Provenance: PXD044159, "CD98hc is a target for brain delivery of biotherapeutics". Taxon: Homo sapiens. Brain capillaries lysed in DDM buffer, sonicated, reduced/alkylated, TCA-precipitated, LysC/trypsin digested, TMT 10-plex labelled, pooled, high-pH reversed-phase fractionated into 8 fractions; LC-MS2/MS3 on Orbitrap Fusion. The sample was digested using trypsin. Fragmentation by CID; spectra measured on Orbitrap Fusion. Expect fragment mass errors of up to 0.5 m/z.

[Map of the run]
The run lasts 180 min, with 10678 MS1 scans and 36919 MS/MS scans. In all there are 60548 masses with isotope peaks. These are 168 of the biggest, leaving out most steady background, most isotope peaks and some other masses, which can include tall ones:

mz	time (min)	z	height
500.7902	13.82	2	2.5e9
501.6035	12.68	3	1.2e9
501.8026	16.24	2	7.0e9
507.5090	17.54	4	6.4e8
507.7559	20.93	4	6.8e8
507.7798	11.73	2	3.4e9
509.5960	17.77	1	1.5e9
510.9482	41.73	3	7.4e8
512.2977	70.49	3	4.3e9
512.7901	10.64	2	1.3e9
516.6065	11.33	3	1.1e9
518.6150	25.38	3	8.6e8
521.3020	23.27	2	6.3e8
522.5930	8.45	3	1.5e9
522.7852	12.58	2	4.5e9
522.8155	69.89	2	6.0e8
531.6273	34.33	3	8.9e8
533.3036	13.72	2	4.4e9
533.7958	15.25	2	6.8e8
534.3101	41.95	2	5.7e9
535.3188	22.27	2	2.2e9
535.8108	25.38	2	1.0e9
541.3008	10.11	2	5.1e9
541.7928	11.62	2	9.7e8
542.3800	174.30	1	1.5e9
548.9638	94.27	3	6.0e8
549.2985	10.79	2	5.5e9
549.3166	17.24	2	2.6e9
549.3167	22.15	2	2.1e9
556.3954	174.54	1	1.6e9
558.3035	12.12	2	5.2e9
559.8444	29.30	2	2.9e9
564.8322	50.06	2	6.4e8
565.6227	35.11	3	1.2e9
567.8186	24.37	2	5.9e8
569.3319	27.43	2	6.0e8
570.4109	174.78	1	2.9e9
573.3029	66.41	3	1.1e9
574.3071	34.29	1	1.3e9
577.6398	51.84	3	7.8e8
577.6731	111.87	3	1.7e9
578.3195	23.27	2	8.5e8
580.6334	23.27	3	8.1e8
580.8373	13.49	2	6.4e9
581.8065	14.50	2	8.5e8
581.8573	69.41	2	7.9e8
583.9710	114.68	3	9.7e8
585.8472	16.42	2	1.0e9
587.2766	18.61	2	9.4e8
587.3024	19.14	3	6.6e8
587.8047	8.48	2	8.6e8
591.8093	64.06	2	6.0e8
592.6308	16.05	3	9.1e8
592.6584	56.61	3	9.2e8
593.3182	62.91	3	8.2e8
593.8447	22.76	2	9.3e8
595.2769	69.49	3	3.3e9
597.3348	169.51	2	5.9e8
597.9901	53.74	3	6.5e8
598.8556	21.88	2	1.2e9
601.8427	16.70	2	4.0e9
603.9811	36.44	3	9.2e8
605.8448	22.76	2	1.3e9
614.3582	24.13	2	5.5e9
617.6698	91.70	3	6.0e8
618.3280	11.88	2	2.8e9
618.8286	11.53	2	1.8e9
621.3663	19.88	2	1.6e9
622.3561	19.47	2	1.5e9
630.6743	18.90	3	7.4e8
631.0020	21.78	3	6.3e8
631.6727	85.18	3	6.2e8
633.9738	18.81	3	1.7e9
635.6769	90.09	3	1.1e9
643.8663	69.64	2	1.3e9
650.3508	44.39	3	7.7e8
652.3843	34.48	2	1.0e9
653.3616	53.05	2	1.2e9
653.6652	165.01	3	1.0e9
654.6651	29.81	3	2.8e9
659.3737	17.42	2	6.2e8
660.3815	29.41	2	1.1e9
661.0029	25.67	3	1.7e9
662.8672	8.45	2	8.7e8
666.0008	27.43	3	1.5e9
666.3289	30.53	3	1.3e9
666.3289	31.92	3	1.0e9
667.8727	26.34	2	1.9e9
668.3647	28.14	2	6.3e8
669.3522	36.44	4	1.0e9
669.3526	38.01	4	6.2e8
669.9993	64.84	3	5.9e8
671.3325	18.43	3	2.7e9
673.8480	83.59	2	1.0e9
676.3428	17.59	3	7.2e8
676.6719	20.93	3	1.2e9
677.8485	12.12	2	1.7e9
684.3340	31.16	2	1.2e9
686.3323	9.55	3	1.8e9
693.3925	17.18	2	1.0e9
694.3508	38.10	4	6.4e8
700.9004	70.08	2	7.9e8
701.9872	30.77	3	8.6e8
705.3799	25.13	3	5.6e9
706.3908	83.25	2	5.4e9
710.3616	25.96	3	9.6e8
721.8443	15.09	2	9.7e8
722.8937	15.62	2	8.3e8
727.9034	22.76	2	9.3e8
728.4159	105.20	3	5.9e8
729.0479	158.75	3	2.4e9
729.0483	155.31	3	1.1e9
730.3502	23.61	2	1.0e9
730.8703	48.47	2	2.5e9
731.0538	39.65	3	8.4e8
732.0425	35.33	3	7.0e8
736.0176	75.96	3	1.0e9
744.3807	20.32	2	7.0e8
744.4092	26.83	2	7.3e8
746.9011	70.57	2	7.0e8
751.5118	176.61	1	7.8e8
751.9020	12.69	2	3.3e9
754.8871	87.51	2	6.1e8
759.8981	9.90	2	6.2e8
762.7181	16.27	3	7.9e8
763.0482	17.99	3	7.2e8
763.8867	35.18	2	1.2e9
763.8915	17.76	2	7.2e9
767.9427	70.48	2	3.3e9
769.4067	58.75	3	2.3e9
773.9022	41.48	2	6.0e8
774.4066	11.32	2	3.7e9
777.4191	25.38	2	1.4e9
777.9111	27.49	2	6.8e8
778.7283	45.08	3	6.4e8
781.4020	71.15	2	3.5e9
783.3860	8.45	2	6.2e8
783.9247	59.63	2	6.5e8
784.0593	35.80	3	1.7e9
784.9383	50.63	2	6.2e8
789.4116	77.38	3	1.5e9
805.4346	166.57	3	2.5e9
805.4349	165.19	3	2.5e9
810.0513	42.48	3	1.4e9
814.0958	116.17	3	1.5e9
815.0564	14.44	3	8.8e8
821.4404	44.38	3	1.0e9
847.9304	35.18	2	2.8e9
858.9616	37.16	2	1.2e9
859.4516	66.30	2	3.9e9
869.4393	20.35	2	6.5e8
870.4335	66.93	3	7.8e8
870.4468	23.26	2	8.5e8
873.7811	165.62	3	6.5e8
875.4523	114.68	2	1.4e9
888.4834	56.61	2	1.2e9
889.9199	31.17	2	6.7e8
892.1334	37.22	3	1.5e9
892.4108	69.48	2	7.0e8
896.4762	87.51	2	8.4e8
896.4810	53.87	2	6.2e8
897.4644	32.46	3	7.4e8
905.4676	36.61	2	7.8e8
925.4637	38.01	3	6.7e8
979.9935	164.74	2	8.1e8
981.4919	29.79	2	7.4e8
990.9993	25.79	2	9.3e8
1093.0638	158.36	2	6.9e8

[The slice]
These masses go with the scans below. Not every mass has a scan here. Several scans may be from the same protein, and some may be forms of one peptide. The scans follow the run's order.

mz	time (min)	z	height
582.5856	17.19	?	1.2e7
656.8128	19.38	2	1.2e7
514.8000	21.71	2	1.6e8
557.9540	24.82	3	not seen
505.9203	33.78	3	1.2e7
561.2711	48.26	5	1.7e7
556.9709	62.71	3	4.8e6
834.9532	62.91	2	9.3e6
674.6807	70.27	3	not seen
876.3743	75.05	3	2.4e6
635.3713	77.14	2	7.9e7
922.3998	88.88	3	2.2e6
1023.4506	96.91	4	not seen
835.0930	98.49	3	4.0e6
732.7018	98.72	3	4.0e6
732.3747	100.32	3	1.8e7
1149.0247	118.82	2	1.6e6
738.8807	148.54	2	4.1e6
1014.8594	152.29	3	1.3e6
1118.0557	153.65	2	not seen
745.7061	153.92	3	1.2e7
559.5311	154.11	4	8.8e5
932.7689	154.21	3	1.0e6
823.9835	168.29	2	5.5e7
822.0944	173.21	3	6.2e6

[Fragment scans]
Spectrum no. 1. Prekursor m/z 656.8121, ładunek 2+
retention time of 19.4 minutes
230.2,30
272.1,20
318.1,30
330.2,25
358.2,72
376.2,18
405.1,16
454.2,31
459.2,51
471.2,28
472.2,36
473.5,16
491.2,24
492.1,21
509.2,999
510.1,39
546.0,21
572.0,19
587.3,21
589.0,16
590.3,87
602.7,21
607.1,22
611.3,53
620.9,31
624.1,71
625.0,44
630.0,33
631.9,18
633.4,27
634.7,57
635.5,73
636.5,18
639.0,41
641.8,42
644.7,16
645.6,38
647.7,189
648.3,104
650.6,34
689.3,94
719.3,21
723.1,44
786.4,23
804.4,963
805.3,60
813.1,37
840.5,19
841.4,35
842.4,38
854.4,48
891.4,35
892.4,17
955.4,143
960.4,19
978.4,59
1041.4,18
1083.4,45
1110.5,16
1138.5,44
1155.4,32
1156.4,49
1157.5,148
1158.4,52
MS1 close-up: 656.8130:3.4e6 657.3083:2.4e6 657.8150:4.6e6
Assignments: y4 at 509.2; y5 at 624.1; y7 at 854.4; y8 at 955.4; b1 at 358.2; b2 at 459.2; b3 at 590.3; b4 at 689.3; b5 at 804.4; b6 at 891.4; b7 at 978.4; b8 at 1138.5; y2-NH3 at 318.1; y4-H2O at 491.2; y5-NH3 at 607.1; b5-H2O at 786.4; b7-H2O at 960.4; a1 at 330.2; prec-H2O^2+ at 647.7; y4 isotope at 510.1; b5 isotope at 805.3; b6 isotope at 892.4
Match: (tmt)-QTMVDSSC(cam)R
ID confidence: 0.99
From: von Willebrand factor (VWF, P04275)

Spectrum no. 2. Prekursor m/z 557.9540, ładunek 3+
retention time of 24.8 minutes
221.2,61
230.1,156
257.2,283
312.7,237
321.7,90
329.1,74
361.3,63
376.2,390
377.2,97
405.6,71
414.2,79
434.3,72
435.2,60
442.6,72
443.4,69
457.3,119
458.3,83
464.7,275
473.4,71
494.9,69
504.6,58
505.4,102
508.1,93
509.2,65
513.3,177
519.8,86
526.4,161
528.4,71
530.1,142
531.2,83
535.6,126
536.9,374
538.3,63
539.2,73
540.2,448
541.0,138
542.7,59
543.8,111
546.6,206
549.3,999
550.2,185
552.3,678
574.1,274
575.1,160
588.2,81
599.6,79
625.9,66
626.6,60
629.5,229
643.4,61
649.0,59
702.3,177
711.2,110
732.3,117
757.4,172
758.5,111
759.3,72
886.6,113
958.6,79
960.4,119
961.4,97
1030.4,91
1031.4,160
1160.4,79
Assignments: y1 at 376.2; y2 at 513.3; y2^2+ at 257.2; y3^2+ at 321.7; y4 at 757.4; y7^2+ at 549.3; b4 at 414.2; b5 at 574.1; b9 at 1030.4; b11^2+ at 649.0; prec-H2O^3+ at 552.3; y1 isotope at 377.2
Match: RVTGC(cam)PPFDEHK(tmt)
ID confidence: 0.99
From: von Willebrand factor (VWF, P04275)

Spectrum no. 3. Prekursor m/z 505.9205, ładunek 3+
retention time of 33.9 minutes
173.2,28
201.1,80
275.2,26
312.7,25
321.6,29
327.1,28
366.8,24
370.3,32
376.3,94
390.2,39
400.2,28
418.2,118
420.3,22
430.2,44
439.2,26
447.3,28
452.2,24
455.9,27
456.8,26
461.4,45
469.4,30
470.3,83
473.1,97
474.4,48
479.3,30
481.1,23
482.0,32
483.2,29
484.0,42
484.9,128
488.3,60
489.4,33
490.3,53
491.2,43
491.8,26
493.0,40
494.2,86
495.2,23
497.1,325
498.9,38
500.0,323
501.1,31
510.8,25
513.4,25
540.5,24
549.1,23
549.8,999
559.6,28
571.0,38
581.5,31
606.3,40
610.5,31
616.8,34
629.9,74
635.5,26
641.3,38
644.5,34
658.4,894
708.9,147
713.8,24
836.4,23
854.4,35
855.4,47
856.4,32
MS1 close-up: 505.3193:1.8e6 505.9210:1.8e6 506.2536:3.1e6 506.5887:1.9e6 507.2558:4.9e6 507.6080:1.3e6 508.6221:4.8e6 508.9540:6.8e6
Against scan 2, this peptide measures about 156.10 Da lighter. The peaks in common include scan 2's y1 and y2. Moved by the same mass: that scan's b5 to 418.2 (b4 here).
Assignments: y1 at 376.3; y2 at 513.4; y7^2+ at 549.8; y9^2+ at 658.4; y10^2+ at 708.9; y10^3+ at 473.1; b2 at 201.1; b4 at 418.2; a2 at 173.2; prec-H2O^3+ at 500.0
Match: VTGC(cam)PPFDEHK(tmt)
ID confidence: 0.99
From: von Willebrand factor (VWF, P04275)

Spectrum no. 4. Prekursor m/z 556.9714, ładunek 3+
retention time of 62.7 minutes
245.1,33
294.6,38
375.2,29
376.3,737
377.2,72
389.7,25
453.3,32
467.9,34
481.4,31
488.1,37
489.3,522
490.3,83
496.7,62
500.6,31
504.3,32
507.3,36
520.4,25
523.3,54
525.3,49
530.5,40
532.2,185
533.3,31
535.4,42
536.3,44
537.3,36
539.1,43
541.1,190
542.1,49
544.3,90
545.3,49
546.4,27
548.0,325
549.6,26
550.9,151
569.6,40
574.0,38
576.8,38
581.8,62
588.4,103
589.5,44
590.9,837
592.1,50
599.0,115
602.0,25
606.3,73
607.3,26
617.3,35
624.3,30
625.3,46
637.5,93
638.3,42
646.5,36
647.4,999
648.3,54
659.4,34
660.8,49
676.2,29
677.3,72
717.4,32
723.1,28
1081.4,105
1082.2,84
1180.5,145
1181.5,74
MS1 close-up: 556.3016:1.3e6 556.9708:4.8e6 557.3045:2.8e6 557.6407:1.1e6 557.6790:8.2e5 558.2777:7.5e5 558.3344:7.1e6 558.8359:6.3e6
Assignments: y1 at 376.3; y2 at 489.3; y3 at 588.4; y4 at 717.4; y6^2+ at 453.3; y7^2+ at 496.7; b5 at 507.3; b6 at 606.3; b7 at 677.3; b11 at 1081.4; b11^2+ at 541.1; b12 at 1180.5; b12^2+ at 590.9; b13^2+ at 647.4; y8^2+ or b11-H2O^2+ at 532.2; prec-H2O^3+ at 550.9; y1 isotope at 377.2; y2 isotope at 490.3; y3 isotope at 589.5; b6 isotope at 607.3; b11 isotope at 1082.2; b12 isotope at 1181.5
Match: YAGSQVASTSEVLK(tmt)
ID confidence: 0.99
From: von Willebrand factor (VWF, P04275)

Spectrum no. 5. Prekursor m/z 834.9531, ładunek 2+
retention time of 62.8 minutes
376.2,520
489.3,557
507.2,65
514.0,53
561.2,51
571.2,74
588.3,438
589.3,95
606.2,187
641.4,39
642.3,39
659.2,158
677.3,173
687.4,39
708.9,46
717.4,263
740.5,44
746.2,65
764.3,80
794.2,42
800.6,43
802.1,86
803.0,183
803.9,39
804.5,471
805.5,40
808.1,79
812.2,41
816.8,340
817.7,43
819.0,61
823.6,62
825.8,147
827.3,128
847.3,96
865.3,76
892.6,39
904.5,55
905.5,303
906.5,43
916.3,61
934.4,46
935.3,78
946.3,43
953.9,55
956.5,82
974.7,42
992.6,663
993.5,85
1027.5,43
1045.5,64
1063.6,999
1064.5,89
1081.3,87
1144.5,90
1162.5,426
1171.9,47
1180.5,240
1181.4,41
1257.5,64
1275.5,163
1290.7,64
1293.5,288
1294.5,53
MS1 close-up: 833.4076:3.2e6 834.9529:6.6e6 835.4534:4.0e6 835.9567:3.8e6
Same neutral mass as scan 4, at another charge and at about the same time. Shared peaks include scan 4's b6, b7, b11, b12, y1, y2, y3 and y4.
Assignments: y1 at 376.2; y2 at 489.3; y3 at 588.3; y4 at 717.4; y5 at 804.5; y6 at 905.5; y7 at 992.6; y8 at 1063.6; y10 at 1290.7; b5 at 507.2; b6 at 606.2; b7 at 677.3; b8 at 764.3; b9 at 865.3; b11 at 1081.3; b12 at 1180.5; b13 at 1293.5; y8-H2O at 1045.5; b7-H2O at 659.2; b8-H2O at 746.2; b9-H2O at 847.3; b10-H2O at 934.4; b13-H2O at 1275.5; y9 or b12-H2O at 1162.5; prec-H2O^2+ at 825.8; y5 isotope at 805.5; y6 isotope at 906.5; y7 isotope at 993.5; y8 isotope at 1064.5; b12 isotope at 1181.4; b13 isotope at 1294.5
Match: YAGSQVASTSEVLK(tmt)
ID confidence: 0.99
From: von Willebrand factor (VWF, P04275)

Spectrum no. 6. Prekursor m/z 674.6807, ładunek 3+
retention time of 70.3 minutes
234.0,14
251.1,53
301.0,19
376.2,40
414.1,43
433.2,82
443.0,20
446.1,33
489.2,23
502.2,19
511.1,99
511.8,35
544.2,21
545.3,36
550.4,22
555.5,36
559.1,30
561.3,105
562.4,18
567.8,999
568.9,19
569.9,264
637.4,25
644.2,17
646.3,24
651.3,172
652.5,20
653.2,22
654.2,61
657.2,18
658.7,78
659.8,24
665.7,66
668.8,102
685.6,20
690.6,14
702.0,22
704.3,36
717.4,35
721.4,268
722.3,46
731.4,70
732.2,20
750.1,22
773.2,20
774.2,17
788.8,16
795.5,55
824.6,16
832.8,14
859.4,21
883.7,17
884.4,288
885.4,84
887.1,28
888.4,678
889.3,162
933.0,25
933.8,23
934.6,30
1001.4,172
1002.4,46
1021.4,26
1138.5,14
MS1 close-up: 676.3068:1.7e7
Assignments: y1 at 376.2; y2 at 433.2; y3 at 561.3; y4 at 721.4; y5 at 884.4; y6 at 1021.4; y6^2+ at 511.1; y7^2+ at 567.8; b2 at 446.1; b3 at 545.3; b5 at 773.2; b6 at 888.4; b7 at 1001.4; b8 at 1138.5; b8^2+ at 569.9; b9^2+ at 651.3; b10^2+ at 731.4; b11^2+ at 795.5; y4-NH3 at 704.3; a4 at 646.3; prec-H2O^3+ at 668.8; y3 isotope at 562.4; y5 isotope at 885.4; b6 isotope at 889.3; b7 isotope at 1002.4
Match: (tmt)-SEVEVDIHYC(cam)QGK(tmt)
ID confidence: 0.99
From: von Willebrand factor (VWF, P04275)

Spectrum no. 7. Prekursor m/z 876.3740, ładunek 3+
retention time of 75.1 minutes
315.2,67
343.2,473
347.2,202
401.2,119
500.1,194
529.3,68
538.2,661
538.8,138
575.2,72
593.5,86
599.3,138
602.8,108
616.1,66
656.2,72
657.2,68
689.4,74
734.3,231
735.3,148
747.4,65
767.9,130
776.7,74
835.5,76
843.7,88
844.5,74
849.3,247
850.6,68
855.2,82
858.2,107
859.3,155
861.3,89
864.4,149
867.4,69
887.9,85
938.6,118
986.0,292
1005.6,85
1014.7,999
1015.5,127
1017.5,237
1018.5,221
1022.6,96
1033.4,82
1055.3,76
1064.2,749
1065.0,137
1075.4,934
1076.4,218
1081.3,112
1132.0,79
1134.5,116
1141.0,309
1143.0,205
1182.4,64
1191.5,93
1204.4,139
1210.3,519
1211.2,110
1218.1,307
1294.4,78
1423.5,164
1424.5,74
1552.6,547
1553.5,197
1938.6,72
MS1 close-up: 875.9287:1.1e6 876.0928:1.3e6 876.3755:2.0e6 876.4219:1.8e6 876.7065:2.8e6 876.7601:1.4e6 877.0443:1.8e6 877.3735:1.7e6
Assignments: y3 at 347.2; y5 at 575.2; y6 at 689.4; y7 at 849.3; y9 at 1075.4; y9^2+ at 538.2; y10 at 1204.4; y10^2+ at 602.8; y12^2+ at 747.4; y14^2+ at 855.2; y19^2+ at 1143.0; b1 at 343.2; b7 at 1033.4; b8 at 1134.5; b9 at 1294.4; b10 at 1423.5; b11 at 1552.6; b11^2+ at 776.7; b17^2+ at 1141.0; b18^2+ at 1191.5; b11-H2O^2+ at 767.9; b17-H2O^2+ at 1132.0; b18-H2O^2+ at 1182.4; b19-H2O^2+ at 1218.1; a1 at 315.2; y9 isotope at 1076.4; b10 isotope at 1424.5; b11 isotope at 1553.5
Match: (tmt)-IPGTC(cam)C(cam)DTC(cam)EEPEC(cam)NDITAR
ID confidence: 0.99
From: von Willebrand factor (VWF, P04275)

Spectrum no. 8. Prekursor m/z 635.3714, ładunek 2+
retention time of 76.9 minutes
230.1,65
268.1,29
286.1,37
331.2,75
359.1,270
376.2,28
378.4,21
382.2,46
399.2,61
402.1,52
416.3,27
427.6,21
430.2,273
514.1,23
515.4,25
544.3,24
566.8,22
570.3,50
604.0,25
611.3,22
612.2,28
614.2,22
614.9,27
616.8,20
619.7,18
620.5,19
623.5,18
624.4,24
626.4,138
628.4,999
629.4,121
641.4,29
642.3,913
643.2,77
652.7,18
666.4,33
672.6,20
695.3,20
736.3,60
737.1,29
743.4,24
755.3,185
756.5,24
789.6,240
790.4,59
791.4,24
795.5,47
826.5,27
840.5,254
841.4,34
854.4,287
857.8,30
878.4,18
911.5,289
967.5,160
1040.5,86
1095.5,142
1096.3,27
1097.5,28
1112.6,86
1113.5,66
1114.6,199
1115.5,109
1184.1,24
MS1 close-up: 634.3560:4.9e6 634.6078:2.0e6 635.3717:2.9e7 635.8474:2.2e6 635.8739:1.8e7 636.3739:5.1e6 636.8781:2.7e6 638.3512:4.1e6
Assignments: y3 at 416.3; y4 at 515.4; y5 at 628.4; y6 at 743.4; y7 at 840.5; y8 at 911.5; b1 at 359.1; b2 at 430.2; b4 at 642.3; b5 at 755.3; b6 at 854.4; b7 at 967.5; b8 at 1095.5; y2-NH3 at 286.1; y3-NH3 at 399.2; y5-NH3 at 611.3; b4-H2O at 624.4; a1 at 331.2; a2 at 402.1; prec-H2O^2+ at 626.4; y5 isotope at 629.4; b4 isotope at 643.2; b5 isotope at 756.5; y7 isotope at 841.4; b8 isotope at 1096.3
Match: (tmt)-EAPDLVLQR
ID confidence: 0.99
From: von Willebrand factor (VWF, P04275)

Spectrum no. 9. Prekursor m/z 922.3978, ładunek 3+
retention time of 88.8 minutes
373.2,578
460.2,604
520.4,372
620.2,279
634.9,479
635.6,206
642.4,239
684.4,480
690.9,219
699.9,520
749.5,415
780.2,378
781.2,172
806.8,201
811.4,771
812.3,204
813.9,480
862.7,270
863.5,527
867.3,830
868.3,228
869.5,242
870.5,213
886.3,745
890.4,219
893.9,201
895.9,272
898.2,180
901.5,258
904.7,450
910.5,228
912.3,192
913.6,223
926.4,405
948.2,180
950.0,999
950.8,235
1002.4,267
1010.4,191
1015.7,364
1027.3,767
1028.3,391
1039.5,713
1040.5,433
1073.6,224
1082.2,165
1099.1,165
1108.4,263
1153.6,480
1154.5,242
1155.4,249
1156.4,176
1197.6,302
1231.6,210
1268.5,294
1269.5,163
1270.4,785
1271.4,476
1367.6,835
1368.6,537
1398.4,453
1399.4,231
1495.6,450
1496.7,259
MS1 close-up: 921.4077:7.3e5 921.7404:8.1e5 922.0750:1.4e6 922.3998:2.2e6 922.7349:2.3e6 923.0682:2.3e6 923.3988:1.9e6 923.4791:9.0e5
Assignments: y3 at 373.2; y4 at 460.2; y5 at 620.2; y6 at 780.2; y7 at 867.3; y8 at 1027.3; y9 at 1155.4; y10 at 1270.4; y10^2+ at 635.6; y11 at 1398.4; y11^2+ at 699.9; y12^2+ at 749.5; y13^2+ at 806.8; b5 at 811.4; b6 at 926.4; b7 at 1039.5; b9 at 1268.5; b10 at 1367.6; b10^2+ at 684.4; b11 at 1495.6; b14^2+ at 950.0; b16^2+ at 1073.6; y11-H2O^2+ at 690.9; b17^2+ or b8 at 1153.6; y6 isotope at 781.2; b5 isotope at 812.3; y7 isotope at 868.3; y8 isotope at 1028.3; b7 isotope at 1040.5; y9 isotope at 1156.4; b9 isotope at 1269.5; y10 isotope at 1271.4; b10 isotope at 1368.6; y11 isotope at 1399.4; b11 isotope at 1496.7
Match: (tmt)-AM(ox)YSIDINDVQDQC(cam)SC(cam)C(cam)SPTR
ID confidence: 0.99
From: von Willebrand factor (VWF, P04275)

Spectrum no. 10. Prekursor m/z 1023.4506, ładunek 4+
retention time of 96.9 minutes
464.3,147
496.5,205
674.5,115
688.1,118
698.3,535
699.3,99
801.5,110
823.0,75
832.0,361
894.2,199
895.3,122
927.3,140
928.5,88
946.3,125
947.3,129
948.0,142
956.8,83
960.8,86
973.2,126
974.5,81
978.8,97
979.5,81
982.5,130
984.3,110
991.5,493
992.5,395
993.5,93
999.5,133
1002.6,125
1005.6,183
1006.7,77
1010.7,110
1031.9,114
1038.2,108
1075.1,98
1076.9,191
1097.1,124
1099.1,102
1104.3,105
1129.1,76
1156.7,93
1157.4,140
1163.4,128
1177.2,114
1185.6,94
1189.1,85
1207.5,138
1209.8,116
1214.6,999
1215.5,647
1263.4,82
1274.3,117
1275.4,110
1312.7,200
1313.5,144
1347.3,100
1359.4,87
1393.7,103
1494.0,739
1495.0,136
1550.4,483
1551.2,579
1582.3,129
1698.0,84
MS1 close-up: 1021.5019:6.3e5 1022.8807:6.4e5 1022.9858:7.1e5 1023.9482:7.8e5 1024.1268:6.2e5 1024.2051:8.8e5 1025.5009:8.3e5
Assignments: y5 at 698.3; y7 at 894.2; y8 at 991.5; y9 at 1104.3; y14^2+ at 832.0; y18^2+ at 1099.1; y19^2+ at 1163.4; y25^2+ at 1582.3; b6 at 927.3; b11^2+ at 801.5; b13^2+ at 947.3; b15^2+ at 1076.9; b16^2+ at 1157.4; b17^2+ at 1214.6; b19^2+ at 1312.7; b22^2+ at 1494.0; b23^2+ at 1550.4; b28^3+ at 1209.8; y14-H2O^2+ at 823.0; b20-H2O^2+ at 1347.3; y3 or b6^2+ at 464.3; y5 isotope at 699.3; y7 isotope at 895.3; b6 isotope at 928.5; y8 isotope at 992.5
Match: (tmt)-LRQNADQC(cam)C(cam)PEYEC(cam)VC(cam)DPVSC(cam)DLPPVPHC(cam)ER isolated at M+1
ID confidence: 0.98
From: von Willebrand factor (VWF, P04275)

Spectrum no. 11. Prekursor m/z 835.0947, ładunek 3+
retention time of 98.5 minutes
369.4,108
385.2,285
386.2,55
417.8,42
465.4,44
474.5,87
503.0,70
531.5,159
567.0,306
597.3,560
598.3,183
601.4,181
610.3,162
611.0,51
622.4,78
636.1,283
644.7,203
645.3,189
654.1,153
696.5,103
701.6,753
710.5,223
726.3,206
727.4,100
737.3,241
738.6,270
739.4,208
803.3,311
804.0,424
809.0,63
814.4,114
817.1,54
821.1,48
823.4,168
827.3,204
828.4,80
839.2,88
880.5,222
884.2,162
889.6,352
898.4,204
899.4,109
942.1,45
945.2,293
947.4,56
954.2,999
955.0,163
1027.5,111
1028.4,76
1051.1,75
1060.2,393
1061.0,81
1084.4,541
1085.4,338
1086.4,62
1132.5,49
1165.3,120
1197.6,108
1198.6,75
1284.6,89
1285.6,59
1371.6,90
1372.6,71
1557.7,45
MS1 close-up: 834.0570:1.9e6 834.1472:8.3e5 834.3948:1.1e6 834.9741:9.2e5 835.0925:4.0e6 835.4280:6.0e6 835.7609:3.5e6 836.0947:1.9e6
Assignments: y3 at 385.2; y5 at 597.3; y6 at 726.3; y7 at 827.3; y8 at 898.4; y9 at 1027.5; y10 at 1084.4; y11 at 1197.6; y12 at 1284.6; y13 at 1371.6; y18^2+ at 884.2; b4 at 622.4; b5 at 737.3; b5^2+ at 369.4; b6^2+ at 417.8; b7 at 947.4; b7^2+ at 474.5; b8^2+ at 503.0; b9^2+ at 531.5; b10 at 1132.5; b10^2+ at 567.0; b11^2+ at 610.3; b12^2+ at 654.1; b13^2+ at 710.5; b15^2+ at 803.3; b16^2+ at 839.2; b17^2+ at 889.6; b18^2+ at 954.2; b20^2+ at 1060.2; b22^2+ at 1165.3; b11-H2O^2+ at 601.4; b12-H2O^2+ at 644.7; b18-H2O^2+ at 945.2; b20-H2O^2+ at 1051.1; y3 isotope at 386.2; y5 isotope at 598.3; y6 isotope at 727.4; y7 isotope at 828.4; y8 isotope at 899.4; y9 isotope at 1028.4; y10 isotope at 1085.4; y11 isotope at 1198.6; y12 isotope at 1285.6; y13 isotope at 1372.6
Match: (tmt)-TGPHDPLGGASSLGEATEPDPLR
ID confidence: 0.99
From: Carboxypeptidase Z (CPZ, Q66K79)

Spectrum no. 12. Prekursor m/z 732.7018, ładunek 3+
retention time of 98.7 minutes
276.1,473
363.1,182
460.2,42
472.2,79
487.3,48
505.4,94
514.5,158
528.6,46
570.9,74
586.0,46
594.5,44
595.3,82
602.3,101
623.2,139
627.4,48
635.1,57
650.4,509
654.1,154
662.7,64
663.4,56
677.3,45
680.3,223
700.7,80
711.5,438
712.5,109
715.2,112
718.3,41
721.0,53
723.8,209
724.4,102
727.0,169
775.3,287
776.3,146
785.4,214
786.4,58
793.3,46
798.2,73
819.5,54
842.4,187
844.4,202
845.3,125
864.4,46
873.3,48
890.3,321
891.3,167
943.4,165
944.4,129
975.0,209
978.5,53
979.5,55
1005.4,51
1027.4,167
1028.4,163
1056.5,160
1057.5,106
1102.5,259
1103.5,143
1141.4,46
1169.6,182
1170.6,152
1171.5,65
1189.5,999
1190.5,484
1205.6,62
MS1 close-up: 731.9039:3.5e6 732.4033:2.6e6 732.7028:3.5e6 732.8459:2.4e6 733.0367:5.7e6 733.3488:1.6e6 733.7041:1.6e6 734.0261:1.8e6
Assignments: y7 at 718.3; y8 at 775.3; y9 at 890.3; y10 at 1027.4; y10^2+ at 514.5; y12^2+ at 627.4; y13^2+ at 677.3; b3 at 602.3; b5 at 844.4; b6 at 943.4; b7 at 1056.5; b8 at 1169.6; b9^2+ at 654.1; b10^2+ at 711.5; y9-NH3 at 873.3; y10-H2O^2+ at 505.4; prec-H2O^3+ at 727.0; y8 isotope at 776.3; b5 isotope at 845.3; y9 isotope at 891.3; b7 isotope at 1057.5; b8 isotope at 1170.6
Match: (tmt)-EQDLEVILHN(deam)GAC(cam)SPGAR
ID confidence: 0.95
From: von Willebrand factor (VWF, P04275)

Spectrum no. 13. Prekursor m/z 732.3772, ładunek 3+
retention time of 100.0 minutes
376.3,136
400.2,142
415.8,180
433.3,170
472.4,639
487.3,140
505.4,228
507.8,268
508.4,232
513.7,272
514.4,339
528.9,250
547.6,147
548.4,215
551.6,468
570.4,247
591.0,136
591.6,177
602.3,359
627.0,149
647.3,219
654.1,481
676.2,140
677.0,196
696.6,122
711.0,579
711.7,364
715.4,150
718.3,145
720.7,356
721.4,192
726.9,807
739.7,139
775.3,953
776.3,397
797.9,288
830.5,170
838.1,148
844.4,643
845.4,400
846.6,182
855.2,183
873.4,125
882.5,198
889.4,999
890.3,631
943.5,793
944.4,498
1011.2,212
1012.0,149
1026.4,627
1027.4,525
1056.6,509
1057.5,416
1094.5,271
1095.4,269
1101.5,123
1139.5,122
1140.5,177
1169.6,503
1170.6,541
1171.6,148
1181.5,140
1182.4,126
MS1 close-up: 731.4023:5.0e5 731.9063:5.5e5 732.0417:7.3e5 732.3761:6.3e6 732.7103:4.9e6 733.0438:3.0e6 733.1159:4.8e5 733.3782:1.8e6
Against scan 12, the neutral mass is about 0.97 Da lighter. Recurring here: scan 12's b5, b6, b7, b8, b9^2+, y7, y8 and y12^2+.
Assignments: y4 at 400.2; y6 at 647.3; y7 at 718.3; y8 at 775.3; y9 at 889.4; y10 at 1026.4; y10^2+ at 513.7; y11 at 1139.5; y12^2+ at 627.0; y13^2+ at 676.2; b3 at 602.3; b4 at 715.4; b5 at 844.4; b6 at 943.5; b7 at 1056.6; b8 at 1169.6; b9^2+ at 654.1; b10^2+ at 711.0; b11^2+ at 739.7; b17^2+ at 1011.2; y5 or b2 at 487.3; y11^2+ or y16^3+ at 570.4; y16^2+ or b13^2+ at 855.2; y8 isotope at 776.3; b5 isotope at 845.4; y9 isotope at 890.3; b6 isotope at 944.4; b7 isotope at 1057.5
Match: (tmt)-EQDLEVILHNGAC(cam)SPGAR
ID confidence: 0.99
From: von Willebrand factor (VWF, P04275)

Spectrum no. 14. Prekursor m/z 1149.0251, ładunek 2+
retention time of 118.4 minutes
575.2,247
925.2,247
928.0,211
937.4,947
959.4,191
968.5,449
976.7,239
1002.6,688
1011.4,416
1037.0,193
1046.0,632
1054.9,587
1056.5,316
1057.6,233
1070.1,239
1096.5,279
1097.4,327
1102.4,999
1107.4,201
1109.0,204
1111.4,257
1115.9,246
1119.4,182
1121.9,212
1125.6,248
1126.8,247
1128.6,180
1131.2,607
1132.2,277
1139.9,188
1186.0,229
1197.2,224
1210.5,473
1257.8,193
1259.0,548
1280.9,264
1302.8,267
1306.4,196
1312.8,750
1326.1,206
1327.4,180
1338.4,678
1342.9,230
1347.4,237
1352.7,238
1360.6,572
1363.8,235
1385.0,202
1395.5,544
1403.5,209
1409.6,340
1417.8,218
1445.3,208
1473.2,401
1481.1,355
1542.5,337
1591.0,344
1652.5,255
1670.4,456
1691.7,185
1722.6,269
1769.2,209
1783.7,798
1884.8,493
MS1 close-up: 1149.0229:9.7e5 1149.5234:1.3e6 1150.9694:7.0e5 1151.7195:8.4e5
Assignments: y9 at 959.4; y12 at 1360.6; y15 at 1722.6; b3 at 575.2; b6 at 937.4; b7 at 1097.4; b8 at 1210.5; b9 at 1338.4; b10 at 1395.5; b11 at 1542.5; b13 at 1783.7; b14 at 1884.8; b15^2+ at 1011.4; b16^2+ at 1054.9; b17^2+ at 1111.4; prec-H2O^2+ at 1139.9
Match: (tmt)-ESESC(cam)DC(cam)LQGFQLTHSLG
ID confidence: 0.99
From: Tubulin beta-2A chain (TUBB2A, Q13885) (or a close relative)

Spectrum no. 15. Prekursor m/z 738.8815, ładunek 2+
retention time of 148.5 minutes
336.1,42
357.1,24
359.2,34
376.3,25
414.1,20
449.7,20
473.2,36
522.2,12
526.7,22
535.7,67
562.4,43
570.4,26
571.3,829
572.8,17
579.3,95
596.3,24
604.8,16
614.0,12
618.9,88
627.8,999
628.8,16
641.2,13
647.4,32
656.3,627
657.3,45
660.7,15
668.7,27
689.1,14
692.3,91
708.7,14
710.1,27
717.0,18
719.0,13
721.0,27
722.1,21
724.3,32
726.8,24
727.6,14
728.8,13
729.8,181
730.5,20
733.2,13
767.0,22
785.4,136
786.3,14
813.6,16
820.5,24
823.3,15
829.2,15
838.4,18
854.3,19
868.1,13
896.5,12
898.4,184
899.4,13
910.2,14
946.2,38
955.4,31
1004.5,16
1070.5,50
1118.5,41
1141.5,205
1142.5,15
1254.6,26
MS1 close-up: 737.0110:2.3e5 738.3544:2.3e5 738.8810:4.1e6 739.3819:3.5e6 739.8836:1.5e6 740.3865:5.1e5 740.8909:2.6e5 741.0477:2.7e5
Assignments: y3 at 336.1; y5 at 522.2; y6 at 579.3; y7 at 692.3; y12 at 1118.5; b1 at 359.2; b3 at 473.2; b5 at 657.3; b6 at 785.4; b7 at 898.4; b8 at 955.4; b9 at 1070.5; b10 at 1141.5; b11 at 1254.6; prec-H2O^2+ at 729.8; b6 isotope at 786.3; b7 isotope at 899.4; b10 isotope at 1142.5
Match: (tmt)-EGGPSQIGDALGF
ID confidence: 0.99
From: von Willebrand factor (VWF, P04275)

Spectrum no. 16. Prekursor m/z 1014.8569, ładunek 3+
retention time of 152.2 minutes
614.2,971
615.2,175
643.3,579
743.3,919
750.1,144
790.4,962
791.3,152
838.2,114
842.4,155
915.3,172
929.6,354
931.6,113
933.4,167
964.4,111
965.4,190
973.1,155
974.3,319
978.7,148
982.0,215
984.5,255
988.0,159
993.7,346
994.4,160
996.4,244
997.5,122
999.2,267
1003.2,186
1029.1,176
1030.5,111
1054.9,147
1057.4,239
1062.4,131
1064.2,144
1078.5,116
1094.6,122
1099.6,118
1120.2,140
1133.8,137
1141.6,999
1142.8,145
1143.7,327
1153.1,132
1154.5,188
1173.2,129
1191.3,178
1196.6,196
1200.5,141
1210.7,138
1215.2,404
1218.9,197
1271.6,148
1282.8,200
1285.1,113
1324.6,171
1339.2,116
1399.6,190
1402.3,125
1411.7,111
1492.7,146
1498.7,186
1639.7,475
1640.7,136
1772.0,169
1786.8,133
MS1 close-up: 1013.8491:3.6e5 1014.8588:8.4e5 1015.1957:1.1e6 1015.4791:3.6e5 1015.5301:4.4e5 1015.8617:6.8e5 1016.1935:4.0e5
Assignments: y5 at 614.2; y6 at 743.3; y7 at 842.4; y9 at 1057.4; y11 at 1271.6; y20^2+ at 1078.5; y22^2+ at 1200.5; b4 at 643.3; b5 at 790.4; b11 at 1399.6; b12 at 1498.7; b15 at 1772.0; b17^2+ at 993.7; b21^2+ at 1215.2; b17-H2O^2+ at 984.5; b20-H2O^2+ at 1141.6; y5 isotope at 615.2; b5 isotope at 791.3
Match: (tmt)-DQAVFPQN(deam)GLVVSSVDVQSVEPVDQR
ID confidence: 0.85
Runners-up: (tmt)-DQAVFPQ(deam)NGLVVSSVDVQSVEPVDQR, probability 0.05
The site of the modification is ambiguous.
From: Major vault protein (MVP, Q14764)

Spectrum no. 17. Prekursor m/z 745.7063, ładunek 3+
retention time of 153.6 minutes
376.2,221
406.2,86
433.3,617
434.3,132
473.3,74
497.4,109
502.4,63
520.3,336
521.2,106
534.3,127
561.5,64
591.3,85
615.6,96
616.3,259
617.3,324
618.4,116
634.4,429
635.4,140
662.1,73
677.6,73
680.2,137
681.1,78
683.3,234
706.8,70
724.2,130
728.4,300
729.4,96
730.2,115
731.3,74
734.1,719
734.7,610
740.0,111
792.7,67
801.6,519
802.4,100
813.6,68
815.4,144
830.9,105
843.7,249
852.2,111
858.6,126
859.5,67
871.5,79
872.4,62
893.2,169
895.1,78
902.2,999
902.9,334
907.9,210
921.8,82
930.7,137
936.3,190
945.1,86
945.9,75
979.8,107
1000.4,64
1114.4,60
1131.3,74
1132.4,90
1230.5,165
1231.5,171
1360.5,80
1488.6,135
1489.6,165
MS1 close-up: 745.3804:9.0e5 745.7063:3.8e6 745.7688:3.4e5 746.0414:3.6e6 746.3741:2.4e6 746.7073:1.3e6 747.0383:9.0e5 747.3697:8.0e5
Assignments: y1 at 376.2; y2 at 433.3; y3 at 520.3; y4 at 634.4; y10^2+ at 683.3; b10 at 871.5; b11 at 1000.4; b12 at 1131.3; b13 at 1230.5; b14^2+ at 680.2; b15 at 1488.6; b16^2+ at 801.6; b17^2+ at 858.6; b18^2+ at 902.2; b19^2+ at 930.7; y3-H2O at 502.4; y4-NH3 at 617.3; y16-H2O^2+ at 945.1; b9-H2O at 724.2; prec-H2O^3+ at 740.0; y2 isotope at 434.3; y3 isotope at 521.2; y4-NH3 isotope at 618.4; y4 isotope at 635.4
Match: VAGTGEGGLEEMVEELNSGK(tmt)
ID confidence: 0.90
From: Drebrin-like protein (DBNL, Q9UJU6)

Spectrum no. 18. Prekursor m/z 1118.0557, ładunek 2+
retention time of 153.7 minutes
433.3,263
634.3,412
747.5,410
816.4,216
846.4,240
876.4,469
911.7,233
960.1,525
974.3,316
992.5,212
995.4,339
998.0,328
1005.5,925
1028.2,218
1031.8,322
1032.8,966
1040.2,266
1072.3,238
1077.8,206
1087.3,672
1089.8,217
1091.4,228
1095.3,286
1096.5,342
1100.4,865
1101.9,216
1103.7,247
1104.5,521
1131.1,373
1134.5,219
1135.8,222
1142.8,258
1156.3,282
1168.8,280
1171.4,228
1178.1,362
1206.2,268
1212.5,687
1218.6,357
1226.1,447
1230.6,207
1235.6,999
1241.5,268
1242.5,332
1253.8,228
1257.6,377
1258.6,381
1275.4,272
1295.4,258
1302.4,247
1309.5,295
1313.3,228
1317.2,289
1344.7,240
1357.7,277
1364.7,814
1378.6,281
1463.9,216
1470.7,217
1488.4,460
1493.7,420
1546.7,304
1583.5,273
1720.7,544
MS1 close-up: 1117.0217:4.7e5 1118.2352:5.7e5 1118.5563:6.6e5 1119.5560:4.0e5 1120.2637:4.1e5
Same neutral mass as scan 17, at another charge and at about the same time. The peaks in common include that scan's b13, b15, y2 and y4.
Assignments: y2 at 433.3; y4 at 634.3; y6 at 876.4; y7 at 1005.5; y8 at 1104.5; y9 at 1235.6; y10 at 1364.7; y11 at 1493.7; y14 at 1720.7; y18^2+ at 1032.8; b13 at 1230.6; b15 at 1488.4; b13-H2O at 1212.5; b15-H2O at 1470.7; y5 or y11^2+ at 747.5
Match: VAGTGEGGLEEMVEELNSGK(tmt)
ID confidence: 0.99
From: Drebrin-like protein (DBNL, Q9UJU6)

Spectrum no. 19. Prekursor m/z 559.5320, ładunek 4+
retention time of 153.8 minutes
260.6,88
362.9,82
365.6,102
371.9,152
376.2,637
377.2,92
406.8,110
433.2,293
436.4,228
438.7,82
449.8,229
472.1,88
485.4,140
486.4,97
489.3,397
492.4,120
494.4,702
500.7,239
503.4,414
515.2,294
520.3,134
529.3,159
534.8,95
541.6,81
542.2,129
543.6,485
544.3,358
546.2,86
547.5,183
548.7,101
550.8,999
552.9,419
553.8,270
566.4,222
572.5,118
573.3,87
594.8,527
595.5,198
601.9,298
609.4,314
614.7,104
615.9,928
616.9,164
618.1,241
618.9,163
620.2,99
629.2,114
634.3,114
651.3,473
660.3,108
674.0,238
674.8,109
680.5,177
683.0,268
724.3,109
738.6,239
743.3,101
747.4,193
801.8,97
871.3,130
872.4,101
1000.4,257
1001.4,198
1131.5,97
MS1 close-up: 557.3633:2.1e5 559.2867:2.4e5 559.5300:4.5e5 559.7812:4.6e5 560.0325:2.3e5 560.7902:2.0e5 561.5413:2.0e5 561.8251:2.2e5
Same neutral mass as scan 17, in a different charge state and at about the same time. Shared peaks include that scan's b11, b12, b14^2+, y1, y2, y3, y4 and y10^2+.
Assignments: y1 at 376.2; y2 at 433.2; y3 at 520.3; y4 at 634.3; y8^2+ at 552.9; y10^2+ at 683.0; b6 at 515.2; b8 at 629.2; b10 at 871.3; b10^2+ at 436.4; b11 at 1000.4; b11^2+ at 500.7; b12 at 1131.5; b12^2+ at 566.4; b13^2+ at 615.9; b14^2+ at 680.5; b9-H2O at 724.3; y7^2+ or y3-NH3 at 503.4; y5 or y11^2+ at 747.4; y1 isotope at 377.2; b11 isotope at 1001.4
Match: VAGTGEGGLEEMVEELNSGK(tmt)
ID confidence: 0.99
From: Drebrin-like protein (DBNL, Q9UJU6)

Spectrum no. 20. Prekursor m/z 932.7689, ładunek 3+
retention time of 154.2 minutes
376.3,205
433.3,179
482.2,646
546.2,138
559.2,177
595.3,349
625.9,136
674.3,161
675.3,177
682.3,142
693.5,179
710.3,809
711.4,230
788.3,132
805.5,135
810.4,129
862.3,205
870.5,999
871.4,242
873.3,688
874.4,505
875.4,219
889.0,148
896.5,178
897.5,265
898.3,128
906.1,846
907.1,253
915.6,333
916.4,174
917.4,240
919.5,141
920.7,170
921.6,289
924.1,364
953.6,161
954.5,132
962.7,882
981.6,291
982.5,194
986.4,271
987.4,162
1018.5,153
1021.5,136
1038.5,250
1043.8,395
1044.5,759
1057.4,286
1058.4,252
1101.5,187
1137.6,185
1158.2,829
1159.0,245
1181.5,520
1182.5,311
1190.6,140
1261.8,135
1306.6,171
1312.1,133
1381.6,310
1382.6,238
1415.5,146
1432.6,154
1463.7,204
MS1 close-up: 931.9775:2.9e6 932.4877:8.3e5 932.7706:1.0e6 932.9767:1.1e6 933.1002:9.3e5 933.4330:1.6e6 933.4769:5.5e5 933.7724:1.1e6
Assignments: y3 at 482.2; y4 at 595.3; y5 at 710.3; y6 at 873.3; y7 at 986.4; y8 at 1057.4; y11 at 1415.5; b5 at 788.3; b6 at 917.4; b7 at 1018.5; b8 at 1181.5; b10 at 1381.6; b13^2+ at 870.5; b14^2+ at 906.1; b15^2+ at 962.7; b16^2+ at 1043.8; b17^2+ at 1101.5; b18^2+ at 1158.2; b10-H2O^2+ at 682.3; b15-H2O^2+ at 953.6; y5 isotope at 711.4; y7 isotope at 987.4; b8 isotope at 1182.5; b10 isotope at 1382.6
Match: (tmt)-VENTDETYSIDNEALYDIC(cam)FR
ID confidence: 0.99
From: Tubulin beta-2A chain (TUBB2A, Q13885)

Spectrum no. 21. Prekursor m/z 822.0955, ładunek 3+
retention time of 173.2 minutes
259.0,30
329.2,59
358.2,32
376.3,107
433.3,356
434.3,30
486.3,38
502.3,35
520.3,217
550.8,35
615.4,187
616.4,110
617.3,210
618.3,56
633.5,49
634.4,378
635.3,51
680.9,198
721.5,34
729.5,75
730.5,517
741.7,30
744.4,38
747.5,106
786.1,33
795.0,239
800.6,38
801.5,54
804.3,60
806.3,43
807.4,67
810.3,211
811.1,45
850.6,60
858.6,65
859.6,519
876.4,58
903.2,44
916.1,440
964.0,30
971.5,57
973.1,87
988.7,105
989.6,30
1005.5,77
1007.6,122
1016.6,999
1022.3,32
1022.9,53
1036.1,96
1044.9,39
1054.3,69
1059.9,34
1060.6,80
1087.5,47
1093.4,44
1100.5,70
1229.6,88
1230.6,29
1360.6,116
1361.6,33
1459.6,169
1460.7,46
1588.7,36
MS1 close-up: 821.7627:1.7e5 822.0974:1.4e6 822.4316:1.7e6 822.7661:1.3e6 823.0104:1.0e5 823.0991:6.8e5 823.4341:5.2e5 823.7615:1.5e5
Compared with scan 19, this peptide measures about 229.17 Da heavier. The peaks in common include that scan's y1, y2, y3 and y4. Shifted by that mass, divided by the ion's charge: that scan's b6 to 744.4, b10 to 1100.5, b10^2+ to 550.8, b11 to 1229.6, b12 to 1360.6.
Assignments: y1 at 376.3; y2 at 433.3; y3 at 520.3; y4 at 634.4; y5 at 747.5; y6 at 876.4; y7 at 1005.5; b1 at 329.2; b6 at 744.4; b7 at 801.5; b9 at 971.5; b10 at 1100.5; b10^2+ at 550.8; b11 at 1229.6; b12 at 1360.6; b12^2+ at 680.9; b13 at 1459.6; b13^2+ at 730.5; b14 at 1588.7; b15^2+ at 859.6; b16^2+ at 916.1; b17^2+ at 973.1; b18^2+ at 1016.6; y1-H2O at 358.2; y3-H2O at 502.3; y4-NH3 at 617.3; y5-H2O at 729.5; y8-NH3 at 1087.5; b13-H2O^2+ at 721.5; b14-H2O^2+ at 786.1; b15-H2O^2+ at 850.6; b17-H2O^2+ at 964.0; b18-H2O^2+ at 1007.6; b19-H2O^2+ at 1036.1; b5 or b11^2+ at 615.4; b14^2+ or y12-H2O^2+ at 795.0; y2 isotope at 434.3; y4 isotope at 635.3; b11 isotope at 1230.6; b12 isotope at 1361.6; b13 isotope at 1460.7
Match: (tmt)-VAGTGEGGLEEMVEELNSGK(tmt)
ID confidence: 0.99
From: Drebrin-like protein (DBNL, Q9UJU6)

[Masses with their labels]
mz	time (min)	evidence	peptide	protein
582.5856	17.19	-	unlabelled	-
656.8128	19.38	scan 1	(tmt)-QTMVDSSC(cam)R	VWF
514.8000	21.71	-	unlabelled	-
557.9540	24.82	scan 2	RVTGC(cam)PPFDEHK(tmt)	VWF
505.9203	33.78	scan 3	VTGC(cam)PPFDEHK(tmt)	VWF
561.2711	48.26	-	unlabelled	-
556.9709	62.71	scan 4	YAGSQVASTSEVLK(tmt)	VWF
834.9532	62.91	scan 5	YAGSQVASTSEVLK(tmt)	VWF
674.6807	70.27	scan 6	(tmt)-SEVEVDIHYC(cam)QGK(tmt)	VWF
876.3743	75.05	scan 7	(tmt)-IPGTC(cam)C(cam)DTC(cam)EEPEC(cam)NDITAR	VWF
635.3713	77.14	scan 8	(tmt)-EAPDLVLQR	VWF
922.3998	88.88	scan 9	(tmt)-AM(ox)YSIDINDVQDQC(cam)SC(cam)C(cam)SPTR	VWF
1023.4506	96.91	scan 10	(tmt)-LRQNADQC(cam)C(cam)PEYEC(cam)VC(cam)DPVSC(cam)DLPPVPHC(cam)ER isolated at M+1	VWF
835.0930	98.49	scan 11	(tmt)-TGPHDPLGGASSLGEATEPDPLR	CPZ
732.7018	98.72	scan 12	(tmt)-EQDLEVILHN(deam)GAC(cam)SPGAR	VWF
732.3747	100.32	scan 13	(tmt)-EQDLEVILHNGAC(cam)SPGAR	VWF
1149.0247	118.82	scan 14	(tmt)-ESESC(cam)DC(cam)LQGFQLTHSLG	TUBB2A (or a close relative)
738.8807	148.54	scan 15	(tmt)-EGGPSQIGDALGF	VWF
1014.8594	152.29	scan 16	(tmt)-DQAVFPQN(deam)GLVVSSVDVQSVEPVDQR (site uncertain)	MVP
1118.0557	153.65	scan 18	VAGTGEGGLEEMVEELNSGK(tmt)	DBNL
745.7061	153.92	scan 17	VAGTGEGGLEEMVEELNSGK(tmt)	DBNL
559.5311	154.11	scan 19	VAGTGEGGLEEMVEELNSGK(tmt)	DBNL
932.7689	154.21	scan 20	(tmt)-VENTDETYSIDNEALYDIC(cam)FR	TUBB2A
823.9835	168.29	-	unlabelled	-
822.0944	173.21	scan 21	(tmt)-VAGTGEGGLEEMVEELNSGK(tmt)	DBNL

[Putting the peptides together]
- Scans 1, 2, 3, 4, 5, 6, 7, 8, 9, 10, 12, 13 and 15: 11 peptides of von Willebrand factor (VWF, P04275). These scans cover residues 1053-1061, 1349-1362, 1660-1668, 1764-1776, 1981-1998, 2312-2342, 2689-2700, 2711-2730, 2741-2753 and 2758-2778 of its 2813 residues.
- Scans 14 and 20: 2 peptides of Tubulin beta-2A chain (TUBB2A, Q13885). These scans cover residues 123-140 and 193-213 of its 445 residues. 1 of the peptides could also come from a close relative.